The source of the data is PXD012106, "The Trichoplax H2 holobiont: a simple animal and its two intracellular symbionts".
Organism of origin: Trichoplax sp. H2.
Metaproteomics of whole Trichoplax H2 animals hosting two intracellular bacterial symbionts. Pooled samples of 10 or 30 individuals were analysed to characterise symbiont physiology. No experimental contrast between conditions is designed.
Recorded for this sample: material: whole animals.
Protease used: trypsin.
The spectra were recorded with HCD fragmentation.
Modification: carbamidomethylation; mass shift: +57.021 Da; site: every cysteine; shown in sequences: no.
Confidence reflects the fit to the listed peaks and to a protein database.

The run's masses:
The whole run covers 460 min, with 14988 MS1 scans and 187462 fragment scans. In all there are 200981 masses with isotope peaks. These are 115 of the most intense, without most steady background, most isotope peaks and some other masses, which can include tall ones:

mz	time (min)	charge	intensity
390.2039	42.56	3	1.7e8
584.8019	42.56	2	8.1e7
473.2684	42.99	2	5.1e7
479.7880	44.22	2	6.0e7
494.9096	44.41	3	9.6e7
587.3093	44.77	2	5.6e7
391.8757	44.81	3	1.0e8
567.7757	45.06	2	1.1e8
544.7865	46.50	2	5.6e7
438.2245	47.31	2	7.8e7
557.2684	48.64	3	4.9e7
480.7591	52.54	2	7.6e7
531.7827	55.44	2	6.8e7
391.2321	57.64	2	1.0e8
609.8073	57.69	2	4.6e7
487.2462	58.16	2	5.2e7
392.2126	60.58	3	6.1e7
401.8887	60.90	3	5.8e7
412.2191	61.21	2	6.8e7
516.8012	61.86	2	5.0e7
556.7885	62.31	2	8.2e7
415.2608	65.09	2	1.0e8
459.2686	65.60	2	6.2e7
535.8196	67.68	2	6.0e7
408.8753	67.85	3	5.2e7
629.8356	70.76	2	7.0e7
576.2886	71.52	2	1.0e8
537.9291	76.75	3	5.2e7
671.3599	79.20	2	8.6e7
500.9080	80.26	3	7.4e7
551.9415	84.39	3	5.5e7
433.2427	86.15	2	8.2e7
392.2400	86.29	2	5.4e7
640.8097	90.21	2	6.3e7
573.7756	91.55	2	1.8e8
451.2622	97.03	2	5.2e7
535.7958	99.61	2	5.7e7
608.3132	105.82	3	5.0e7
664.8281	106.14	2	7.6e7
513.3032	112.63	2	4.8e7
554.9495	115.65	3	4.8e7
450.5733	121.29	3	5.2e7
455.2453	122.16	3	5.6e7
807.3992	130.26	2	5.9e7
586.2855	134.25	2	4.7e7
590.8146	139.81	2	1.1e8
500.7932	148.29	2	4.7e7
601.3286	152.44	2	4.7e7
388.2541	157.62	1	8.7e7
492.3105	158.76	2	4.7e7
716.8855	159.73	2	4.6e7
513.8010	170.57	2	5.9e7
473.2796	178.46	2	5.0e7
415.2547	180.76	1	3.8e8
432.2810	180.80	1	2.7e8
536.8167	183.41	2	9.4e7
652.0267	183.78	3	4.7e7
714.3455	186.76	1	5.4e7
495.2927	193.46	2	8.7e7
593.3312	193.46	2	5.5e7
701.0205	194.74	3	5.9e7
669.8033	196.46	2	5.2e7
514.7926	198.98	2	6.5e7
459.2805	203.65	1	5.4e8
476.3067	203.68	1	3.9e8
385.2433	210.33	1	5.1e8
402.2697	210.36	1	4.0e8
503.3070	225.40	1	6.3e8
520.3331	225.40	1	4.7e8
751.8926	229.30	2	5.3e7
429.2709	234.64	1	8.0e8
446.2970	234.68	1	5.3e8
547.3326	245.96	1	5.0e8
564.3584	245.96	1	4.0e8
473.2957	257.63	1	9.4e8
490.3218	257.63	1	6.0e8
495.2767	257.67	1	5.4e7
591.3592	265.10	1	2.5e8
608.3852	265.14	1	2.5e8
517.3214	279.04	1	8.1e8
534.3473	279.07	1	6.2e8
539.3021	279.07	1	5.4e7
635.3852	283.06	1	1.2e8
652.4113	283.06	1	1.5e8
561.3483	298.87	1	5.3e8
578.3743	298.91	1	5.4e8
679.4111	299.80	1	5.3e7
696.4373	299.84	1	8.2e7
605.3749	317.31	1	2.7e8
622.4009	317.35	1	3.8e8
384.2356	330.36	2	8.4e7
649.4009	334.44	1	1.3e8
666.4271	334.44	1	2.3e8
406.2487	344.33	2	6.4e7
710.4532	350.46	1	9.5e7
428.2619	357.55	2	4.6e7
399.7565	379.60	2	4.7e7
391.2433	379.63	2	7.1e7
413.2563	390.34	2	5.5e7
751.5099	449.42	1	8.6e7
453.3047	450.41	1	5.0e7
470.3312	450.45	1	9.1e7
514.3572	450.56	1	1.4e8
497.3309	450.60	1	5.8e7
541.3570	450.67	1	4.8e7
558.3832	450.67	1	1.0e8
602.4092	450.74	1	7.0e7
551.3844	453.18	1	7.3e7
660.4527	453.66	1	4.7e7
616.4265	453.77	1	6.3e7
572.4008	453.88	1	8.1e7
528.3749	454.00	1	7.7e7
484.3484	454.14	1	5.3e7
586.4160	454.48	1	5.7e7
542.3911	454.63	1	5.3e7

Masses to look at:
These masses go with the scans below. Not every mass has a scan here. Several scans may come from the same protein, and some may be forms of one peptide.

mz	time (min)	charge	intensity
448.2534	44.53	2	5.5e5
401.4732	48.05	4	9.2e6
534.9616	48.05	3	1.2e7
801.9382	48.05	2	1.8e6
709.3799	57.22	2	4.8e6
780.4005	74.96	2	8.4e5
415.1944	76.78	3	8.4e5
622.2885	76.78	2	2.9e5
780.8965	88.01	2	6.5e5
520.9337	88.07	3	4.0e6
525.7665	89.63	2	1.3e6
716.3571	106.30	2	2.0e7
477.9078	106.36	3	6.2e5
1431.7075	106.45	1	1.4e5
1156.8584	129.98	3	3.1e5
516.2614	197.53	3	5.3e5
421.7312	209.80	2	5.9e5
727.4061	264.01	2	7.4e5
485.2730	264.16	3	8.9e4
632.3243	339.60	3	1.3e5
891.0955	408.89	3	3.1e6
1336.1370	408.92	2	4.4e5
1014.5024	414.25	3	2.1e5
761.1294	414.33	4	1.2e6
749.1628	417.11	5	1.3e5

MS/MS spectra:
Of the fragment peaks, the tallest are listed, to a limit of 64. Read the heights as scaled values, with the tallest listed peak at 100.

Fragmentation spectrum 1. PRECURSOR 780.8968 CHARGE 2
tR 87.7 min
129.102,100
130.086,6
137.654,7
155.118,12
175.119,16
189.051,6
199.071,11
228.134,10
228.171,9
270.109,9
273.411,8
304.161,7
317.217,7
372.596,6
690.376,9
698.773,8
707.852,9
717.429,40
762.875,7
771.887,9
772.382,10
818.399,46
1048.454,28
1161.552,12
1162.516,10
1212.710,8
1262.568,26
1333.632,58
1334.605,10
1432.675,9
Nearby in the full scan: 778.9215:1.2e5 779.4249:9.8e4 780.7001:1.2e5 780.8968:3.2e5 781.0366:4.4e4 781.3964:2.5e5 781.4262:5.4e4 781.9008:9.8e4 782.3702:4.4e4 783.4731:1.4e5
Peaks accounted for: 175.12 [y(1)] | 228.13 [int(LN)] | 228.17 [b(2)] | 304.16 [y(2)] | 707.85 [y(13)-H2O++] | 771.89 [precursor-H2O++] | 772.38 [precursor-NH3++] | 818.40 [y(7)] | 1048.45 [y(9)] | 1161.55 [y(10)] | 1333.63 [y(12)] | 1432.68 [y(13)]
Match: KVATLDN(deam)GLNTEER
Estimated confidence: high, 98%
Source protein: 14-3-3 protein epsilon (TRIADDRAFT_63383, B3S6H3, Trichoplax adhaerens)

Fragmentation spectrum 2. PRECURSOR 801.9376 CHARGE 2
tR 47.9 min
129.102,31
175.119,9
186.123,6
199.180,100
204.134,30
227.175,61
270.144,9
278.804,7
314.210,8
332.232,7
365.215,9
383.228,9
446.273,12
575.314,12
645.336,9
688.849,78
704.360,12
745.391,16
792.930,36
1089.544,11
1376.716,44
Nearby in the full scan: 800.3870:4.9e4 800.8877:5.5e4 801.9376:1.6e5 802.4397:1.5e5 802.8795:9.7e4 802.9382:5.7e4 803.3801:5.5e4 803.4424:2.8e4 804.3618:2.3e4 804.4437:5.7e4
Peaks accounted for: 129.10 [y(1)-H2O] | 186.12 [y(2)-H2O] | 199.18 [a(2)] | 204.13 [y(2)] | 227.18 [b(2)] | 314.21 [b(3)] | 332.23 [y(3)] | 383.23 [b(4)-H2O] | 446.27 [y(4)] | 575.31 [y(5)] | 645.34 [y(11)++] | 688.85 [y(12)++] | 704.36 [y(6)] | 745.39 [y(13)++] | 792.93 [precursor-H2O++] | 1089.54 [y(9)] | 1376.72 [y(12)]
Match: IISSLEQKEENKGK
Estimated confidence: high, 99%
Source protein: 14-3-3 protein epsilon (TRIADDRAFT_63383, B3S6H3, Trichoplax adhaerens)

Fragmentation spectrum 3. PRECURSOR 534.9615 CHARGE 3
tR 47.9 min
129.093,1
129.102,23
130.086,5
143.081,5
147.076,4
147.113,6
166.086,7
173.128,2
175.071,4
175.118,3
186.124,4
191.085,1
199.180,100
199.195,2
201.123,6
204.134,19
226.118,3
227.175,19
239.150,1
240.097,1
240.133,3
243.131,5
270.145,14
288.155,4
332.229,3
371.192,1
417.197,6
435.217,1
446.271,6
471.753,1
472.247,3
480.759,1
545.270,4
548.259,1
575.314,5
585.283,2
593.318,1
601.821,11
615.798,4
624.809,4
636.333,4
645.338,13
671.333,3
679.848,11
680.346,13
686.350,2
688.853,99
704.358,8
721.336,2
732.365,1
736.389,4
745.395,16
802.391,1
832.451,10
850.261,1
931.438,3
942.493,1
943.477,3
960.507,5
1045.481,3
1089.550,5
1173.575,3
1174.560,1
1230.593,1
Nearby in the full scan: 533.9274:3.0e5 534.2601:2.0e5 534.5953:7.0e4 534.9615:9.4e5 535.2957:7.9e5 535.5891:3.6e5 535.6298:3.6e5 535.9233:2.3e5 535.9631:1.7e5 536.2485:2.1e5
The same neutral mass as scan 2, at another charge and at about the same time. Recurring here: that scan's y(3), y(4), y(5), y(6), y(9), y(11)++, y(12)++ and y(13)++.
Peaks accounted for: 129.10 [y(1)-H2O] | 130.09 [y(1)-NH3] | 147.08 [int(SS-CO)] | 147.11 [y(1)] | 173.13 [int(IS-CO)] | 175.07 [int(SS)] | 186.12 [y(2)-H2O] | 199.18 [a(2)] | 201.12 [int(IS)] | 204.13 [y(2)] | 227.18 [b(2)] | 243.13 [int(LE)] | 270.15 [int(ISS-H2O)] | 288.16 [int(ISS)] | 332.23 [y(3)] | 371.19 [int(LEQ)] | 417.20 [int(SSLE)] | 446.27 [y(4)] | 471.75 [y(8)-H2O++] | 472.25 [y(8)-NH3++] | 480.76 [y(8)++] | 575.31 [y(5)] | 601.82 [y(10)++] | 636.33 [b(11)++] | 645.34 [y(11)++] | 679.85 [y(12)-H2O++] | 680.35 [y(12)-NH3++] | 686.35 [y(6)-H2O] | 688.85 [y(12)++] | 704.36 [y(6)] | 736.39 [y(13)-H2O++] | 745.40 [y(13)++] | 832.45 [y(7)] | 942.49 [y(8)-H2O] | 943.48 [y(8)-NH3] | 960.51 [y(8)] | 1089.55 [y(9)]
Match: IISSLEQKEENKGK
Estimated confidence: high, 99%
Source protein: 14-3-3 protein epsilon (TRIADDRAFT_63383, B3S6H3, Trichoplax adhaerens)

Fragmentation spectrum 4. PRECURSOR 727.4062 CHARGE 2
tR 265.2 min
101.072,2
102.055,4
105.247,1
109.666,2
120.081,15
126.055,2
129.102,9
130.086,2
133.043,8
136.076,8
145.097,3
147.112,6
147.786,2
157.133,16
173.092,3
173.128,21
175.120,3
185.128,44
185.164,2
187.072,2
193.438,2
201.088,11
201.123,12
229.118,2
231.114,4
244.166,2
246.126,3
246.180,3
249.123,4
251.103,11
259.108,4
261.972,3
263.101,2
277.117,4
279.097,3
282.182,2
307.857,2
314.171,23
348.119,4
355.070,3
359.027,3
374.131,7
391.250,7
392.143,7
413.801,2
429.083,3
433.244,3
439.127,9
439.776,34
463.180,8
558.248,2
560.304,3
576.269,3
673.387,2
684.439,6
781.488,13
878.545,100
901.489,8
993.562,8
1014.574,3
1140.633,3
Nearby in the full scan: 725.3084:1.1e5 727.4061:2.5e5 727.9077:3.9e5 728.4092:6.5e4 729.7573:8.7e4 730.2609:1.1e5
Peaks accounted for: 102.06 [Imm-E] | 120.08 [Imm-F] | 157.13 [a(2)] | 173.09 [int(AE-CO)] | 173.13 [int(LS-CO)] | 175.12 [y(1)] | 185.13 [b(2)] | 201.09 [int(AE)] | 201.12 [int(LS)] | 249.12 [int(EF-CO)] | 259.11 [int(EF-H2O)] | 263.10 [int(FD)] | 277.12 [int(EF)] | 314.17 [b(3)] | 374.13 [int(EFD-H2O)] | 391.25 [y(7)++] | 392.14 [int(EFD)] | 439.78 [y(8)++] | 463.18 [int(AEFD)] | 558.25 [b(5)-H2O] | 576.27 [b(5)] | 684.44 [y(6)] | 781.49 [y(7)] | 878.55 [y(8)] | 993.56 [y(9)] | 1140.63 [y(10)]
Match: IAEFDPPPVLLSR
Estimated confidence: high, 99%
Source protein: Multidrug resistance-associated protein 1 (TRIADDRAFT_50946, B3S9B6, Trichoplax adhaerens)

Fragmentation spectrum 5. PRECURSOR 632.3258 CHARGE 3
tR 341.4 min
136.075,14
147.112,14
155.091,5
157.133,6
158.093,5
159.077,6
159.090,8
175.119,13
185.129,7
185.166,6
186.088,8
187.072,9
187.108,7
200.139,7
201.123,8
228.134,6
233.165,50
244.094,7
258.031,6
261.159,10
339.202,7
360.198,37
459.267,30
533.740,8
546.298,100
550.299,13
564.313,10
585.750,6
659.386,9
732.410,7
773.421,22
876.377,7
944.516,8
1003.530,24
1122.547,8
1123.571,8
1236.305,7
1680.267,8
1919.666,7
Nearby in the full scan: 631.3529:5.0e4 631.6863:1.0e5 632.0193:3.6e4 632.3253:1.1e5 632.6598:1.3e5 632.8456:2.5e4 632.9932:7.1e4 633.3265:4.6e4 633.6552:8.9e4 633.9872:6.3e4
Peaks accounted for: 158.09 [y(1)-NH3] | 159.08 [int(EG-CO)] | 175.12 [y(1)] | 186.09 [int(GQ)] | 187.07 [int(EG)] | 187.11 [int(SV)] | 200.14 [int(NL-CO)] | 201.12 [int(IS)] | 228.13 [int(NL)] | 244.09 [int(EN)] | 360.20 [y(3)] | 459.27 [y(4)] | 546.30 [y(5)] | 550.30 [b(5)] | 659.39 [y(6)] | 732.41 [b(7)-H2O] | 773.42 [y(7)] | 1122.55 [b(11)]
Match: GLLHEISEGGENLSVGQR
Estimated confidence: fairly high, 90%
Source protein: Multidrug resistance-associated protein 1 (TRIADDRAFT_50946, B3S9B6, Trichoplax adhaerens)

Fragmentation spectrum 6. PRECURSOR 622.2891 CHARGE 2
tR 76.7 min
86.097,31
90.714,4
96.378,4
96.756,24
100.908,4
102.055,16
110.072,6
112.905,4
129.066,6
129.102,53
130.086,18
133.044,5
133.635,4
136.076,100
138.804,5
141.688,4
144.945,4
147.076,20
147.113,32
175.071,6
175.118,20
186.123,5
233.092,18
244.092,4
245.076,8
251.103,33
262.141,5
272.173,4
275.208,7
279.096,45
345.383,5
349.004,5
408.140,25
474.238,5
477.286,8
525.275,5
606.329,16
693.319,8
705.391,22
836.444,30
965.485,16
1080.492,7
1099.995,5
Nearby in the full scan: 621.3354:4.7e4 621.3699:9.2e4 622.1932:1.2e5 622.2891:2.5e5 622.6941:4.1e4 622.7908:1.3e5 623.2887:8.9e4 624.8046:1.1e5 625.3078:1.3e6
Peaks accounted for: 102.06 [Imm-E] | 129.10 [y(1)-H2O] | 130.09 [y(1)-NH3] | 136.08 [Imm-Y] | 147.11 [y(1)] | 245.08 [int(DE)] | 251.10 [a(2)] | 275.21 [y(2)] | 279.10 [b(2)] | 408.14 [b(3)] | 474.24 [y(8)-H2O++] | 477.29 [y(4)] | 606.33 [y(5)] | 705.39 [y(6)] | 836.44 [y(7)] | 965.49 [y(8)] | 1080.49 [y(9)]
Match: YDEMVEAMKK
Estimated confidence: high, 99%
Source protein: 14-3-3 protein epsilon (TRIADDRAFT_63383, B3S6H3, Trichoplax adhaerens)

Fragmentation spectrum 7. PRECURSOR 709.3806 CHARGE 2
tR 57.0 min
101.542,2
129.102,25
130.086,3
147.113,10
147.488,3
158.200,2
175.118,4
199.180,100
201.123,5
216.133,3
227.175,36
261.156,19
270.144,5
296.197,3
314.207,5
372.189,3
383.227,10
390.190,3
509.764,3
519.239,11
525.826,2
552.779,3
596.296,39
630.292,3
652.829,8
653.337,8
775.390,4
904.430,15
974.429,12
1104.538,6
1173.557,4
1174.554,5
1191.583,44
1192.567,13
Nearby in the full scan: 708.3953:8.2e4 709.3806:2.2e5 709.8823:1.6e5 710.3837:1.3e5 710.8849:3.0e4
Compared with scan 2, the neutral mass is about 185.11 Da lighter. Shared peaks include that scan's b(2) and b(3). Moved by the same mass, divided by the ion's charge: scan 2's y(3) to 147.11 (y(1) here), y(4) to 261.16 (y(2) here), y(6) to 519.24 (y(4) here), y(9) to 904.43 (y(7) here), y(11)++ to 552.78 (y(9)++ here).
Peaks accounted for: 129.10 [y(1)-H2O] | 130.09 [y(1)-NH3] | 147.11 [y(1)] | 199.18 [a(2)] | 201.12 [int(IS)] | 227.18 [b(2)] | 261.16 [y(2)] | 296.20 [b(3)-H2O] | 314.21 [b(3)] | 372.19 [y(3)-H2O] | 383.23 [b(4)-H2O] | 519.24 [y(4)] | 552.78 [y(9)++] | 596.30 [y(10)++] | 652.83 [y(11)++] | 775.39 [y(6)] | 904.43 [y(7)] | 1174.55 [y(10)-NH3] | 1191.58 [y(10)]
Match: IISSLEQKEENK
Estimated confidence: high, 99%
Source protein: 14-3-3 protein epsilon (TRIADDRAFT_63383, B3S6H3, Trichoplax adhaerens)

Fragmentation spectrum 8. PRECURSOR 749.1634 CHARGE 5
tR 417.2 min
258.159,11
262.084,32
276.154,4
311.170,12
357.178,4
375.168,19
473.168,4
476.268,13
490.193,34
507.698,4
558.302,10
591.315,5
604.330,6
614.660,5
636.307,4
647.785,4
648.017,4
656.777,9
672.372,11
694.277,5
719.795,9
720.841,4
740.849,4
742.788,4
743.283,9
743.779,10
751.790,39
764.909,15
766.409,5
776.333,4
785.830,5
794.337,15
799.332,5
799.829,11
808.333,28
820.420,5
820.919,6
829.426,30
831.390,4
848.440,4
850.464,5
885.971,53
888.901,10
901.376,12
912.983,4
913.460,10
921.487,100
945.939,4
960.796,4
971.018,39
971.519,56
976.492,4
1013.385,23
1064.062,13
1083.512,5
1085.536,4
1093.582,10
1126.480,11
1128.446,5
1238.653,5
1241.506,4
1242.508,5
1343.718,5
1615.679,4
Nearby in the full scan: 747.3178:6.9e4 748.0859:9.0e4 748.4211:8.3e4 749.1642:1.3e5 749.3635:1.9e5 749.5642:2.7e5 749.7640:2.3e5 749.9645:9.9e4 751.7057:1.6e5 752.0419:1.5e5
Peaks accounted for: 262.08 [b(2)] | 276.15 [y(2)] | 311.17 [b(3)-CH4SO] | 357.18 [int(QDL)] | 375.17 [b(3)] | 473.17 [b(4)-NH3] | 476.27 [y(4)] | 490.19 [b(4)] | 604.33 [y(5)] | 614.66 [y(16)+++] | 672.37 [y(11)++] | 694.28 [b(12)++] | 742.79 [b(13)-H2O++] | 743.28 [b(13)-NH3++] | 743.78 [b(13)-NH3++ M+1] | 751.79 [b(13)++] | 764.91 [y(13)++] | 799.33 [b(14)-H2O++] | 799.83 [b(14)-NH3++] | 808.33 [b(14)++] | 820.42 [y(14)-H2O++] | 820.92 [y(14)-NH3++] | 829.43 [y(14)++] | 850.46 [y(7)] | 885.97 [y(15)++] | 901.38 [b(15)++] | 912.98 [y(16)-NH3++] | 921.49 [y(16)++] | 971.02 [y(17)++] | 971.52 [y(17)++ M+1] | 1064.06 [y(18)++] | 1093.58 [y(9)] | 1343.72 [y(11)] | 1615.68 [b(14)]
Match: M(ox)NLDPFEGHSDQDLWVALENAHLKDFVQSLEK
Estimated confidence: high, 99%
Source protein: Multidrug resistance-associated protein 1 (TRIADDRAFT_50946, B3S9B6, Trichoplax adhaerens)

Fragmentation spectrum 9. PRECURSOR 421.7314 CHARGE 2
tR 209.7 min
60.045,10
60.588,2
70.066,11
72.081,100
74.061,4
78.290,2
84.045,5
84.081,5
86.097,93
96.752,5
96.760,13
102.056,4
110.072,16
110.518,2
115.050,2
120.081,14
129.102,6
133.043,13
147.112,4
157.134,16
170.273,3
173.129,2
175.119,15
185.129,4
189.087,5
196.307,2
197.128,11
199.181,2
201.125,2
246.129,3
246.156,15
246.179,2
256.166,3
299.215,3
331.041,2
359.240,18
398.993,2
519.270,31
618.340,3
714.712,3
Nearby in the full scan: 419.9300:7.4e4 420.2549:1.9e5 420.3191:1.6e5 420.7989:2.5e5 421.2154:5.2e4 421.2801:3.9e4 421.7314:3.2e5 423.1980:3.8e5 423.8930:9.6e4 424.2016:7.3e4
Peaks accounted for: 72.08 [Imm-V] | 84.05 [a(1)] | 86.10 [Imm-L/I] | 133.04 [Imm-C(cam)] | 157.13 [int(LA-CO)] | 175.12 [y(1)] | 185.13 [int(LA)] | 197.13 [a(2)] | 246.16 [y(2)] | 359.24 [y(3)] | 519.27 [y(4)] | 618.34 [y(5)]
Match: (pyro)-QLVCLAR
Estimated confidence: high, 99%
Source protein: Multidrug resistance-associated protein 1 (TRIADDRAFT_50946, B3S9B6, Trichoplax adhaerens)

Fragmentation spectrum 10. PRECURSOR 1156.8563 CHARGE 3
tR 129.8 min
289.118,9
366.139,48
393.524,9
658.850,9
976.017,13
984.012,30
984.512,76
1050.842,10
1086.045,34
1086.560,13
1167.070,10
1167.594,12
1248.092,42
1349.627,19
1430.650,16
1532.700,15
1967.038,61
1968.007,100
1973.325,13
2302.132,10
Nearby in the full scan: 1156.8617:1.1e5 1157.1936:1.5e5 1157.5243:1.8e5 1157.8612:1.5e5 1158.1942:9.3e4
Peaks accounted for: nothing assigned
Match: not identified

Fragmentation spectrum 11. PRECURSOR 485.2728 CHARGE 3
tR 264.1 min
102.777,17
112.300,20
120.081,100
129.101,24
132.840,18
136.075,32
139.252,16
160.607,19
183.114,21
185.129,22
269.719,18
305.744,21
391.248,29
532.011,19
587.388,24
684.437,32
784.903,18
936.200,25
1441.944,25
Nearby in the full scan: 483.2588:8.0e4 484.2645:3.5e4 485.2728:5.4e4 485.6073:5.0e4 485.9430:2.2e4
The same neutral mass as scan 4, at another charge. Shared peaks include that scan's b(2), y(6) and y(7)++.
Peaks accounted for: 120.08 [Imm-F] | 185.13 [b(2)] | 391.25 [y(7)++] | 587.39 [y(5)] | 684.44 [y(6)]
Match: IAEFDPPPVLLSR
Estimated confidence: fairly high, 90%
Source protein: Multidrug resistance-associated protein 1 (TRIADDRAFT_50946, B3S9B6, Trichoplax adhaerens)

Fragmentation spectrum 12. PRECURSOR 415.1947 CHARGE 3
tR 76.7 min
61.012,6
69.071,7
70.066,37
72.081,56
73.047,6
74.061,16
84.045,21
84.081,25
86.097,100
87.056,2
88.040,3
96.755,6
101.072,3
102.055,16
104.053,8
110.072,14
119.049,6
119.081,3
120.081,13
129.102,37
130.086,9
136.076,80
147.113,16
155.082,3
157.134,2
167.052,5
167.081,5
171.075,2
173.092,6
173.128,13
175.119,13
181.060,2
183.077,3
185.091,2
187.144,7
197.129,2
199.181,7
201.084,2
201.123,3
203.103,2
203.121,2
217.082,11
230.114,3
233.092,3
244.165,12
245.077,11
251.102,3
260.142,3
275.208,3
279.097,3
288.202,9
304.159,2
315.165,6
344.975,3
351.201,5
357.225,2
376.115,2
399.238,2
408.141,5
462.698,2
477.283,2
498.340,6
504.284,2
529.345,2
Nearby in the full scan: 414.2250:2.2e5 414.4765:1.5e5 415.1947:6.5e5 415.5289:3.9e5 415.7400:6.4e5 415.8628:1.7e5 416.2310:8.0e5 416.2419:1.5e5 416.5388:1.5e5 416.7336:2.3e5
The same neutral mass as scan 6, at another charge and at about the same time. The peaks in common include scan 6's b(2), b(3), y(1), y(2) and y(4).
Peaks accounted for: 72.08 [Imm-V] | 74.06 [y(1)++] | 84.05 [Imm-E-H2O] | 84.08 [Imm-K-NH3] | 88.04 [Imm-D] | 102.06 [Imm-E] | 104.05 [Imm-M] | 129.10 [y(1)-H2O] | 130.09 [y(1)-NH3] | 136.08 [Imm-Y] | 147.11 [y(1)] | 251.10 [a(2)] | 275.21 [y(2)] | 279.10 [b(2)] | 376.12 [int(DEM)] | 408.14 [b(3)] | 477.28 [y(4)]
Match: YDEMVEAMKK
Estimated confidence: fairly high, 90%
Source protein: 14-3-3 protein epsilon (TRIADDRAFT_63383, B3S6H3, Trichoplax adhaerens)

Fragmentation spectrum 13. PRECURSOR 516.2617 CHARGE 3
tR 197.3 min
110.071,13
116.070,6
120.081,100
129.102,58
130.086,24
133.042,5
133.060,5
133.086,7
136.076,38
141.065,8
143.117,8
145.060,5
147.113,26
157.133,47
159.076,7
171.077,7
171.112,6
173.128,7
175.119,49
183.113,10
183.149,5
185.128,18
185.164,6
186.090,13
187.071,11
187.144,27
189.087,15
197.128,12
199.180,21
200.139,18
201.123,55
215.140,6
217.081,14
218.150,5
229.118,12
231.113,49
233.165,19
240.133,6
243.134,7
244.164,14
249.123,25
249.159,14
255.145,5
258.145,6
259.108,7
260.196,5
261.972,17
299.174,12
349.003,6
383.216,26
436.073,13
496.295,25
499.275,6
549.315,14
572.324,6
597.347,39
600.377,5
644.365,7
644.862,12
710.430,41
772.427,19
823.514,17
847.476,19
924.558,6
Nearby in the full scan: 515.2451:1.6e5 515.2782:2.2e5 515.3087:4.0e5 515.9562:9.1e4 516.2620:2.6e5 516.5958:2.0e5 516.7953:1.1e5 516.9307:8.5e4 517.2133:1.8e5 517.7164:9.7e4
Peaks accounted for: 110.07 [Imm-H] | 120.08 [Imm-F] | 133.04 [Imm-C(cam)] | 175.12 [y(1)] | 249.12 [a(2)] | 259.11 [b(2)-H2O] | 299.17 [y(5)++] | 383.22 [y(3)] | 496.30 [y(4)] | 597.35 [y(5)] | 710.43 [y(6)] | 823.51 [y(7)] | 924.56 [y(8)]
Match: EFADCTILTIAHR
Estimated confidence: high, 99%
Source protein: Multidrug resistance-associated protein 1 (TRIADDRAFT_50946, B3S9B6, Trichoplax adhaerens)

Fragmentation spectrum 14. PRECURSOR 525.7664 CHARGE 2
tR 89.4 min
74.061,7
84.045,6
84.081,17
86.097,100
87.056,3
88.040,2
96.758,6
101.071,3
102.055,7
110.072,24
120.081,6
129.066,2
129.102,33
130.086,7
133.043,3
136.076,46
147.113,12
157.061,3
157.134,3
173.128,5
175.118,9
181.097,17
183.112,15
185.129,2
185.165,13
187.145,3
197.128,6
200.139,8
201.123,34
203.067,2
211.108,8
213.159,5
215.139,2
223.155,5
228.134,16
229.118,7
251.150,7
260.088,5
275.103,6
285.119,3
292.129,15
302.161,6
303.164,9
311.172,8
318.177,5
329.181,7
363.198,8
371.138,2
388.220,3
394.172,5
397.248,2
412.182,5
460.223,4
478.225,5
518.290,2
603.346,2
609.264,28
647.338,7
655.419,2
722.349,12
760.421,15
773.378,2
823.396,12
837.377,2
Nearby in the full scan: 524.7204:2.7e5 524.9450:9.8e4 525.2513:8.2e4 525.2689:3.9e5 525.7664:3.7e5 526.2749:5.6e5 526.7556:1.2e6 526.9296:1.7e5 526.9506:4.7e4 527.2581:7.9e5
Peaks accounted for: 74.06 [Imm-T] | 86.10 [Imm-L/I] | 87.06 [Imm-N] | 88.04 [Imm-D] | 175.12 [y(1)] | 200.14 [a(2)] | 211.11 [b(2)-NH3] | 228.13 [b(2)] | 311.17 [b(3)-H2O] | 329.18 [b(3)] | 363.20 [y(3)] | 460.22 [int(NTIM)] | 478.23 [y(4)] | 609.26 [y(5)] | 722.35 [y(6)] | 823.40 [y(7)]
Match: LNTIMDSTR
Estimated confidence: medium, 65%
Competing matches: INTIMDSTR, very low, 30%
Source protein: Multidrug resistance-associated protein 1 (TRIADDRAFT_50946, B3S9B6, Trichoplax adhaerens)
Probable co-eluting peptide: YQIESIGNK, charge 2, m/z 526.27; its peaks: 147.11 [y(1)] | 292.13 [b(2)] | 318.18 [y(3)] | 518.29 [y(5)] | 647.34 [y(6)] | 760.42 [y(7)]

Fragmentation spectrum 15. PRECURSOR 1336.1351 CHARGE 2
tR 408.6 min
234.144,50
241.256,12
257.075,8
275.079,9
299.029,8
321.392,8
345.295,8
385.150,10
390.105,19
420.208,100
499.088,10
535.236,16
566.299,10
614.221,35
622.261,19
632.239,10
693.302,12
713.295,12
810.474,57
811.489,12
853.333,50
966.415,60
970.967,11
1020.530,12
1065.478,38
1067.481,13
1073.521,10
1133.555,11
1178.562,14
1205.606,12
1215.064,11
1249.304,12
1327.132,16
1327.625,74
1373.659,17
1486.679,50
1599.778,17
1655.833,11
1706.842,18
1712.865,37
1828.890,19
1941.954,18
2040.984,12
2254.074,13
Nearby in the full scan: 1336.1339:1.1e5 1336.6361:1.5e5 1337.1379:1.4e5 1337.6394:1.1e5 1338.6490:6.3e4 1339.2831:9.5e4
Peaks accounted for: 234.14 [y(2)] | 275.08 [int(CN)] | 385.15 [b(3)-H2O] | 390.11 [int(CND)] | 420.21 [y(4)] | 535.24 [y(5)] | 614.22 [b(5)-H2O] | 622.26 [y(6)] | 632.24 [b(5)] | 693.30 [y(7)] | 713.30 [b(6)-H2O] | 853.33 [y(8)] | 966.42 [y(9)] | 1020.53 [y(19)++] | 1065.48 [y(10)] | 1178.56 [y(11)] | 1215.06 [y(22)++] | 1327.13 [precursor-H2O++] | 1327.63 [precursor-NH3++] | 1486.68 [y(14)] | 1599.78 [y(15)] | 1712.87 [y(16)]
Match: EICNDVLDLLNGHLVLCASDGESK
Estimated confidence: high, 99%
Source protein: 14-3-3 protein epsilon (TRIADDRAFT_63383, B3S6H3, Trichoplax adhaerens)

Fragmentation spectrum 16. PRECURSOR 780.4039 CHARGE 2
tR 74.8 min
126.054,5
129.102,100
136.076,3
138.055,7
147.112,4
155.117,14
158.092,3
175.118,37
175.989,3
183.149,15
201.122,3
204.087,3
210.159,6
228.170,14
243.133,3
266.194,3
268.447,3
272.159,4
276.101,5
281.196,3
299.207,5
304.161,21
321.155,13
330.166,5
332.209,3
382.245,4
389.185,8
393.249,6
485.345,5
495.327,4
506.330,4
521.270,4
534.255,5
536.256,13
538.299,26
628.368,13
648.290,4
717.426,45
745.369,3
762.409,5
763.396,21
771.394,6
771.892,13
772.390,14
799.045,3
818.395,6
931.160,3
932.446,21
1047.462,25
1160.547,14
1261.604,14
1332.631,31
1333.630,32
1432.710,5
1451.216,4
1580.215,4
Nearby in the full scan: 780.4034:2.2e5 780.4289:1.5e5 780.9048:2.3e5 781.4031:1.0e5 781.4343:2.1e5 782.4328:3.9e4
Against scan 1, this peptide measures about 0.99 Da lighter. The peaks in common include that scan's b(2), y(1), y(2) and y(7). Shifted by that mass: scan 1's y(9) to 1047.46, y(10) to 1160.55, y(12) to 1332.63.
Peaks accounted for: 158.09 [y(1)-NH3] | 175.12 [y(1)] | 210.16 [b(2)-H2O] | 228.17 [b(2)] | 272.16 [int(VAT)] | 281.20 [b(3)-H2O] | 299.21 [b(3)] | 304.16 [y(2)] | 330.17 [int(TLD)] | 382.25 [b(4)-H2O] | 495.33 [b(5)-H2O] | 534.26 [y(4)] | 628.37 [b(6)] | 648.29 [y(5)] | 771.39 [precursor-H2O++] | 771.89 [precursor-NH3++] | 772.39 [precursor-NH3++ M+1] | 818.40 [y(7)] | 932.45 [y(8)] | 1047.46 [y(9)] | 1160.55 [y(10)] | 1261.60 [y(11)] | 1332.63 [y(12)] | 1333.63 [y(12) M+1]
Match: KVATLDNGLNTEER
Estimated confidence: high, 99%
Source protein: 14-3-3 protein epsilon (TRIADDRAFT_63383, B3S6H3, Trichoplax adhaerens)

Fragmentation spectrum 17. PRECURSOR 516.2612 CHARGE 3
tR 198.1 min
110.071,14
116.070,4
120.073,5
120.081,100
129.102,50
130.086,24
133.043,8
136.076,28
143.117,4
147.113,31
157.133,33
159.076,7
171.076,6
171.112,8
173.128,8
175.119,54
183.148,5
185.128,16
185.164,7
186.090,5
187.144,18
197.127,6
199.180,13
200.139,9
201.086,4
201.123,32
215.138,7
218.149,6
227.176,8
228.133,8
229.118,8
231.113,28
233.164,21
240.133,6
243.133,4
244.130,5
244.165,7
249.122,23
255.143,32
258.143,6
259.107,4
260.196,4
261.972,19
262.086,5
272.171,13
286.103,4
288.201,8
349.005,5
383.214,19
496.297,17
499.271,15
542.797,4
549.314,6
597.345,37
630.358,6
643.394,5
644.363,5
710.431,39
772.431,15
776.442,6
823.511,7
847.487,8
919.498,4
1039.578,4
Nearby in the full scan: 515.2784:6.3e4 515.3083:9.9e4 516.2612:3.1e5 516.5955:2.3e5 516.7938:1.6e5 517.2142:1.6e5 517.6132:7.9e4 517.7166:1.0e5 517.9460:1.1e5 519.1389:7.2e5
The same precursor as scan 13. Recurring here: that scan's y(1), y(3), y(4), y(5), y(6) and y(7).
Peaks accounted for: 110.07 [Imm-H] | 120.08 [Imm-F] | 133.04 [Imm-C(cam)] | 175.12 [y(1)] | 249.12 [a(2)] | 259.11 [b(2)-H2O] | 383.21 [y(3)] | 496.30 [y(4)] | 542.80 [y(9)++] | 597.35 [y(5)] | 710.43 [y(6)] | 823.51 [y(7)]
Match: EFADCTILTIAHR
Estimated confidence: high, 99%
Source protein: Multidrug resistance-associated protein 1 (TRIADDRAFT_50946, B3S9B6, Trichoplax adhaerens)

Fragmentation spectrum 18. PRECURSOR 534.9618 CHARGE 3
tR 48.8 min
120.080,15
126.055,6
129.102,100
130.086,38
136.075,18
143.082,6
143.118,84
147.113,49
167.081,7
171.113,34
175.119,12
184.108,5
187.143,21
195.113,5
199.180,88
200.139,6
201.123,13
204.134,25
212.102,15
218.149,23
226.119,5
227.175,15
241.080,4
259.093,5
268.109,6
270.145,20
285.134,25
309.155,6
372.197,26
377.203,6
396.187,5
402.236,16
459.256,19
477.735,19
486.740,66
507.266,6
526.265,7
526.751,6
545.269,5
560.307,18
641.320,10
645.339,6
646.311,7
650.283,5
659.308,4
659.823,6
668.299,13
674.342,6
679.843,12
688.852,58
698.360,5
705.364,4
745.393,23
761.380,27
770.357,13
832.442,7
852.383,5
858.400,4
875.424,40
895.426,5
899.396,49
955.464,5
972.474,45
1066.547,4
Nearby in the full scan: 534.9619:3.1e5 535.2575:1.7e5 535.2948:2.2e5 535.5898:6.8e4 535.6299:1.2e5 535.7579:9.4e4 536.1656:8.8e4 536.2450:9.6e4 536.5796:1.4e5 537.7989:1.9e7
The same precursor as scan 3. Shared peaks include that scan's b(2), y(1), y(2), y(7), y(11)++, y(12)++ and y(13)++.
Peaks accounted for: 129.10 [y(1)-H2O] | 130.09 [y(1)-NH3] | 147.11 [y(1)] | 199.18 [a(2)] | 204.13 [y(2)] | 227.18 [b(2)] | 645.34 [y(11)++] | 679.84 [y(12)-H2O++] | 688.85 [y(12)++] | 745.39 [y(13)++] | 832.44 [y(7)]
Match: IISSLEQKEENKGK
Estimated confidence: fairly high, 90%
Source protein: 14-3-3 protein epsilon (TRIADDRAFT_63383, B3S6H3, Trichoplax adhaerens)

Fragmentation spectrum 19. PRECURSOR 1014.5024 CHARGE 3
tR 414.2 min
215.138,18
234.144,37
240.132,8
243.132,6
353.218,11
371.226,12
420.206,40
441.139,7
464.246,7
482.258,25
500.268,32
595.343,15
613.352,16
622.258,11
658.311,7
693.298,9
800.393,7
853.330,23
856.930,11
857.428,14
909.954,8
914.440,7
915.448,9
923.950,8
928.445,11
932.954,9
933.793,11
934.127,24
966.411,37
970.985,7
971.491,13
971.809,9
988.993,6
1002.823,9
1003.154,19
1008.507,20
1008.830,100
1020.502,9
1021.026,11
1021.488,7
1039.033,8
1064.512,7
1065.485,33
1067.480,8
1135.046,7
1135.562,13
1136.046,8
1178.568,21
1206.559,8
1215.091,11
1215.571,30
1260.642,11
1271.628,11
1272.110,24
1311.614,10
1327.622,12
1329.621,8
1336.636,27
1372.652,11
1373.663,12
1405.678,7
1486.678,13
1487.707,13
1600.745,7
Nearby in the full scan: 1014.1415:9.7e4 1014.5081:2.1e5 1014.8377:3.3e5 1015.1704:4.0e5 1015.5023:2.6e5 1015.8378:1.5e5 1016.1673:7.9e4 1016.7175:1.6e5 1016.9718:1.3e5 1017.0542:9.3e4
Against scan 15, the neutral mass is about 370.23 Da heavier. The peaks in common include that scan's y(4), y(6), y(7), y(8), y(9), y(10), y(11) and y(14).
Peaks accounted for: 215.14 [a(2)] | 234.14 [y(2)] | 243.13 [b(2)] | 353.22 [b(3)-H2O] | 371.23 [b(3)] | 420.21 [y(4)] | 482.26 [b(4)-H2O] | 500.27 [b(4)] | 595.34 [b(5)-H2O] | 613.35 [b(5)] | 622.26 [y(6)] | 658.31 [y(12)++] | 693.30 [y(7)] | 800.39 [y(15)++] | 853.33 [y(8)] | 856.93 [y(16)++] | 857.43 [y(16)++ M+1] | 914.44 [y(17)++] | 923.95 [b(16)-NH3++] | 933.79 [y(25)+++] | 934.13 [y(25)+++ M+1] | 966.41 [y(9)] | 970.99 [y(18)++] | 971.49 [y(18)++ M+1] | 988.99 [b(17)++] | 1008.51 [precursor-H2O+++] | 1008.83 [precursor-NH3+++] | 1020.50 [y(19)++] | 1065.49 [y(10)] | 1135.05 [y(21)++] | 1178.57 [y(11)] | 1206.56 [y(22)-NH3++] | 1271.63 [y(23)++] | 1311.61 [b(11)-H2O] | 1327.62 [y(24)-NH3++] | 1329.62 [b(11)] | 1372.65 [y(13)] | 1373.66 [y(13) M+1] | 1486.68 [y(14)]
Match: ELKEICNDVLDLLNGHLVLCASDGESK
Estimated confidence: high, 99%
Source protein: 14-3-3 protein epsilon (TRIADDRAFT_63383, B3S6H3, Trichoplax adhaerens)

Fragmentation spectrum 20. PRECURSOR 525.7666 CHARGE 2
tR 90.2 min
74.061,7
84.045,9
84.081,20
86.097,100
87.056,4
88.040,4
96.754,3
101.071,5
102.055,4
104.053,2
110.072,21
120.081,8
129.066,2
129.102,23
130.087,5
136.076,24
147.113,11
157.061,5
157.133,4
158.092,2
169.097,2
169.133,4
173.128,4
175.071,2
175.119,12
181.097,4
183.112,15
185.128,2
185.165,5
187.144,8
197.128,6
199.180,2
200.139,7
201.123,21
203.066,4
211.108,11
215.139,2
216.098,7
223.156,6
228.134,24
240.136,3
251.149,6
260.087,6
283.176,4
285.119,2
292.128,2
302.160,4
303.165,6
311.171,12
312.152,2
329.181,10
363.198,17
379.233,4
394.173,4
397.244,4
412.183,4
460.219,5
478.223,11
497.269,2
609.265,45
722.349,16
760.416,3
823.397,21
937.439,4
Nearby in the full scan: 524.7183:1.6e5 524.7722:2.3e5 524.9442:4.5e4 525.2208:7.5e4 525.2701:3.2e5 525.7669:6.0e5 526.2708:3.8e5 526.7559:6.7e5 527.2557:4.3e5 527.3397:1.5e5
Peaks accounted for: 74.06 [Imm-T] | 86.10 [Imm-L/I] | 87.06 [Imm-N] | 88.04 [Imm-D] | 104.05 [Imm-M] | 158.09 [y(1)-NH3] | 175.07 [int(DS-CO)] | 175.12 [y(1)] | 187.14 [int(TI-CO)] | 197.13 [int(TI-H2O)] | 200.14 [a(2)] | 203.07 [int(DS)] | 211.11 [b(2)-NH3] | 215.14 [int(TI)] | 216.10 [int(NT)] | 228.13 [b(2)] | 311.17 [b(3)-H2O] | 312.15 [b(3)-NH3] | 329.18 [b(3)] | 363.20 [y(3)] | 460.22 [y(4)-H2O] | 478.22 [y(4)] | 609.27 [y(5)] | 722.35 [y(6)] | 823.40 [y(7)] | 937.44 [y(8)]
Match: LNTIMDSTR
Estimated confidence: medium, 65%
Competing matches: INTIMDSTR, very low, 30%
Source protein: Multidrug resistance-associated protein 1 (TRIADDRAFT_50946, B3S9B6, Trichoplax adhaerens)

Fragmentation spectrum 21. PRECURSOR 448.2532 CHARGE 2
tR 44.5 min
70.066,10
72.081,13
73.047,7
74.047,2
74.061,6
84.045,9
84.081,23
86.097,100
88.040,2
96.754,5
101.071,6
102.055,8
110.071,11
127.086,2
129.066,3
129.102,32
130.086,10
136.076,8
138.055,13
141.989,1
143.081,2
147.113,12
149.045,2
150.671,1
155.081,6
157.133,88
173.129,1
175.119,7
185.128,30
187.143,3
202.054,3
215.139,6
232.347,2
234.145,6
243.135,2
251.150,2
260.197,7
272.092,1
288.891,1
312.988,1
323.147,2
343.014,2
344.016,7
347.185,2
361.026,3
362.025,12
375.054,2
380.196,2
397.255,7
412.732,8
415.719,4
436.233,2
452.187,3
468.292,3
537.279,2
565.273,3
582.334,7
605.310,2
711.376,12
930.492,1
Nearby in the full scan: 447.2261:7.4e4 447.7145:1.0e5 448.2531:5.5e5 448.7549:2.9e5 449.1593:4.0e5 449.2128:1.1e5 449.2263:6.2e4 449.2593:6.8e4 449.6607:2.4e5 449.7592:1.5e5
Peaks accounted for: 84.05 [Imm-E-H2O] | 84.08 [Imm-K-NH3] | 86.10 [Imm-L/I] | 102.06 [Imm-E] | 110.07 [Imm-H] | 129.10 [y(1)-H2O] | 130.09 [y(1)-NH3] | 147.11 [y(1)] | 157.13 [a(2)] | 185.13 [b(2)] | 215.14 [int(LE-CO)] | 243.14 [int(LE)] | 251.15 [int(HL)] | 260.20 [y(2)] | 323.15 [int(NAH)] | 347.19 [y(6)-H2O++] | 397.26 [y(3)] | 412.73 [y(7)++] | 452.19 [int(ENAH)] | 468.29 [y(4)] | 582.33 [y(5)] | 711.38 [y(6)]
Match: ALENAHLK
Estimated confidence: high, 99%
Source protein: Multidrug resistance-associated protein 1 (TRIADDRAFT_50946, B3S9B6, Trichoplax adhaerens)

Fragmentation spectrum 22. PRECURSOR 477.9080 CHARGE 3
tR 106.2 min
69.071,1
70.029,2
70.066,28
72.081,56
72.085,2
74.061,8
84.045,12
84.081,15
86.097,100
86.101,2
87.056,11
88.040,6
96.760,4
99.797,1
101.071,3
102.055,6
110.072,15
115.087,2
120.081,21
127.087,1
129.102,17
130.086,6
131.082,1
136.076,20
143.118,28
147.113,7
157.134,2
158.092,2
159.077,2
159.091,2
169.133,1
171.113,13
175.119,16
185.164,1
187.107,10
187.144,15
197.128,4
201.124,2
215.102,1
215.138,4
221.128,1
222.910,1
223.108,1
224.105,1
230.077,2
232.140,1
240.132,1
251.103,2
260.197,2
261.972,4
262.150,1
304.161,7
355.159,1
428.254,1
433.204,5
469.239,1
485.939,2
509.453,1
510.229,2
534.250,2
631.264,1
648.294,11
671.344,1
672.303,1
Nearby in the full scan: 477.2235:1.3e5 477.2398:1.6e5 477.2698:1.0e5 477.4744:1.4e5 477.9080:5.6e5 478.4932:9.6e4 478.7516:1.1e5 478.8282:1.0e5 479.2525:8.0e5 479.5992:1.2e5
Against scan 16, this peptide measures about 128.09 Da lighter. Recurring here: scan 16's y(1), y(2), y(4) and y(5). Moved by the same mass: scan 16's b(3) to 171.11 (b(2) here).
Peaks accounted for: 72.08 [Imm-V] | 74.06 [Imm-T] | 84.05 [Imm-E-H2O] | 86.10 [Imm-L/I] | 87.06 [Imm-N] | 88.04 [Imm-D] | 102.06 [Imm-E] | 143.12 [a(2)] | 158.09 [y(1)-NH3] | 171.11 [b(2)] | 175.12 [y(1)] | 187.14 [int(TL-CO)] | 197.13 [int(TL-H2O)] | 215.14 [int(TL)] | 230.08 [int(DN)] | 304.16 [y(2)] | 433.20 [y(3)] | 534.25 [y(4)] | 631.26 [y(5)-NH3] | 648.29 [y(5)]
Match: VATLDNGLNTEER
Estimated confidence: high, 99%
Source protein: 14-3-3 protein epsilon (TRIADDRAFT_63383, B3S6H3, Trichoplax adhaerens)

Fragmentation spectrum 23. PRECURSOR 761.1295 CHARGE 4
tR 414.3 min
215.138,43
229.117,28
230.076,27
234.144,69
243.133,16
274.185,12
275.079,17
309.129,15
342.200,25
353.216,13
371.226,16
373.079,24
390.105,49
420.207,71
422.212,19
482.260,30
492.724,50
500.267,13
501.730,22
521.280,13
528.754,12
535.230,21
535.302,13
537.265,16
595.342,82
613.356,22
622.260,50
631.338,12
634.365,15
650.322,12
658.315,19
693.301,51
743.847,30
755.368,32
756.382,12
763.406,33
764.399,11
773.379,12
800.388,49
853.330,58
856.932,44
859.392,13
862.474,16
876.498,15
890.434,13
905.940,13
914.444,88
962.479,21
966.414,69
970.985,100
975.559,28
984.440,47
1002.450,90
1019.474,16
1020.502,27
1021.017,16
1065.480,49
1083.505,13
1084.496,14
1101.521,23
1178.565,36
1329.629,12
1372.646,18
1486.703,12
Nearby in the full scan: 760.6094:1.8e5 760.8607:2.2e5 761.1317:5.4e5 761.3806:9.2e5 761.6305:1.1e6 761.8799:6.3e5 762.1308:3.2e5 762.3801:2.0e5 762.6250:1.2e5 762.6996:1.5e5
Same neutral mass as scan 19, in a different charge state and at about the same time. Recurring here: that scan's y(10), y(11), y(12)++, y(13), y(15)++, y(16)++, y(17)++ and y(18)++.
Peaks accounted for: 215.14 [a(2)] | 229.12 [int(LD)] | 230.08 [int(ND)] | 234.14 [y(2)] | 243.13 [b(2)] | 275.08 [int(CN)] | 309.13 [int(NGH)] | 342.20 [int(LDL)] | 353.22 [b(3)-H2O] | 371.23 [b(3)] | 390.11 [int(CND)] | 420.21 [y(4)] | 422.21 [int(LNGH)] | 482.26 [b(4)-H2O] | 492.72 [b(8)-H2O++] | 500.27 [b(4)] | 501.73 [b(8)++] | 535.23 [y(5)] | 595.34 [b(5)-H2O] | 613.36 [b(5)] | 622.26 [y(6)] | 658.32 [y(12)++] | 693.30 [y(7)] | 743.85 [y(14)++] | 755.37 [b(6)-H2O] | 773.38 [b(6)] | 800.39 [y(15)++] | 853.33 [y(8)] | 856.93 [y(16)++] | 914.44 [y(17)++] | 962.48 [y(18)-NH3++] | 966.41 [y(9)] | 970.99 [y(18)++] | 984.44 [b(8)-H2O] | 1002.45 [b(8)] | 1065.48 [y(10)] | 1083.51 [b(9)-H2O] | 1084.50 [b(9)-NH3] | 1101.52 [b(9)] | 1178.57 [y(11)] | 1329.63 [b(11)] | 1372.65 [y(13)]
Match: ELKEICNDVLDLLNGHLVLCASDGESK
Estimated confidence: high, 99%
Source protein: 14-3-3 protein epsilon (TRIADDRAFT_63383, B3S6H3, Trichoplax adhaerens)

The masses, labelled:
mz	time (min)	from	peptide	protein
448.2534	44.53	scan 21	ALENAHLK	Multidrug resistance-associated protein 1 (B3S9B6)
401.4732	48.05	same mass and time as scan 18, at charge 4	IISSLEQKEENKGK	14-3-3 protein epsilon (B3S6H3)
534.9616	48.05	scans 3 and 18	IISSLEQKEENKGK	14-3-3 protein epsilon (B3S6H3)
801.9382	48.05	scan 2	IISSLEQKEENKGK	14-3-3 protein epsilon (B3S6H3)
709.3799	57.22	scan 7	IISSLEQKEENK	14-3-3 protein epsilon (B3S6H3)
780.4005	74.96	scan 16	KVATLDNGLNTEER	14-3-3 protein epsilon (B3S6H3)
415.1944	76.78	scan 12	YDEMVEAMKK	14-3-3 protein epsilon (B3S6H3)
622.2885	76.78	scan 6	YDEMVEAMKK	14-3-3 protein epsilon (B3S6H3)
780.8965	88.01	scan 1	KVATLDN(deam)GLNTEER	14-3-3 protein epsilon (B3S6H3)
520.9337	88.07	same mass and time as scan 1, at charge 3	KVATLDN(deam)GLNTEER	14-3-3 protein epsilon (B3S6H3)
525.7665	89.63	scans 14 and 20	LNTIMDSTR (I or L uncertain)	Multidrug resistance-associated protein 1 (B3S9B6)
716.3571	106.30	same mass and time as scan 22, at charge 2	VATLDNGLNTEER	14-3-3 protein epsilon (B3S6H3)
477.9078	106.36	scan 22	VATLDNGLNTEER	14-3-3 protein epsilon (B3S6H3)
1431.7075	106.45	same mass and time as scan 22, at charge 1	VATLDNGLNTEER	14-3-3 protein epsilon (B3S6H3)
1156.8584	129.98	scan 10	unknown	-
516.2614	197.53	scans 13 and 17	EFADCTILTIAHR	Multidrug resistance-associated protein 1 (B3S9B6)
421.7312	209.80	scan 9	(pyro)-QLVCLAR	Multidrug resistance-associated protein 1 (B3S9B6)
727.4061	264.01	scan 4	IAEFDPPPVLLSR	Multidrug resistance-associated protein 1 (B3S9B6)
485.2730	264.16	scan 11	IAEFDPPPVLLSR	Multidrug resistance-associated protein 1 (B3S9B6)
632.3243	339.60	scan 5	GLLHEISEGGENLSVGQR	Multidrug resistance-associated protein 1 (B3S9B6)
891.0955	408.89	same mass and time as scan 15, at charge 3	EICNDVLDLLNGHLVLCASDGESK	14-3-3 protein epsilon (B3S6H3)
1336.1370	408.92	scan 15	EICNDVLDLLNGHLVLCASDGESK	14-3-3 protein epsilon (B3S6H3)
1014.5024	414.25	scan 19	ELKEICNDVLDLLNGHLVLCASDGESK	14-3-3 protein epsilon (B3S6H3)
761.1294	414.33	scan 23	ELKEICNDVLDLLNGHLVLCASDGESK	14-3-3 protein epsilon (B3S6H3)
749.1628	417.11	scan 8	M(ox)NLDPFEGHSDQDLWVALENAHLKDFVQSLEK	Multidrug resistance-associated protein 1 (B3S9B6)

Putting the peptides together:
- Scans 1, 2, 3, 6, 7, 12, 15, 16, 18, 19, 22 and 23: 7 peptides of 14-3-3 protein epsilon (TRIADDRAFT_63383, B3S6H3, Trichoplax adhaerens). These scans cover residues 20-42, 62-75 and 92-118 of its 256 residues.
- Scans 4, 5, 8, 9, 11, 13, 14, 17, 20 and 21: 7 peptides of Multidrug resistance-associated protein 1 (TRIADDRAFT_50946, B3S9B6, Trichoplax adhaerens). These scans cover residues 1178-1234, 1267-1288 and 1297-1309 of its 1326 residues.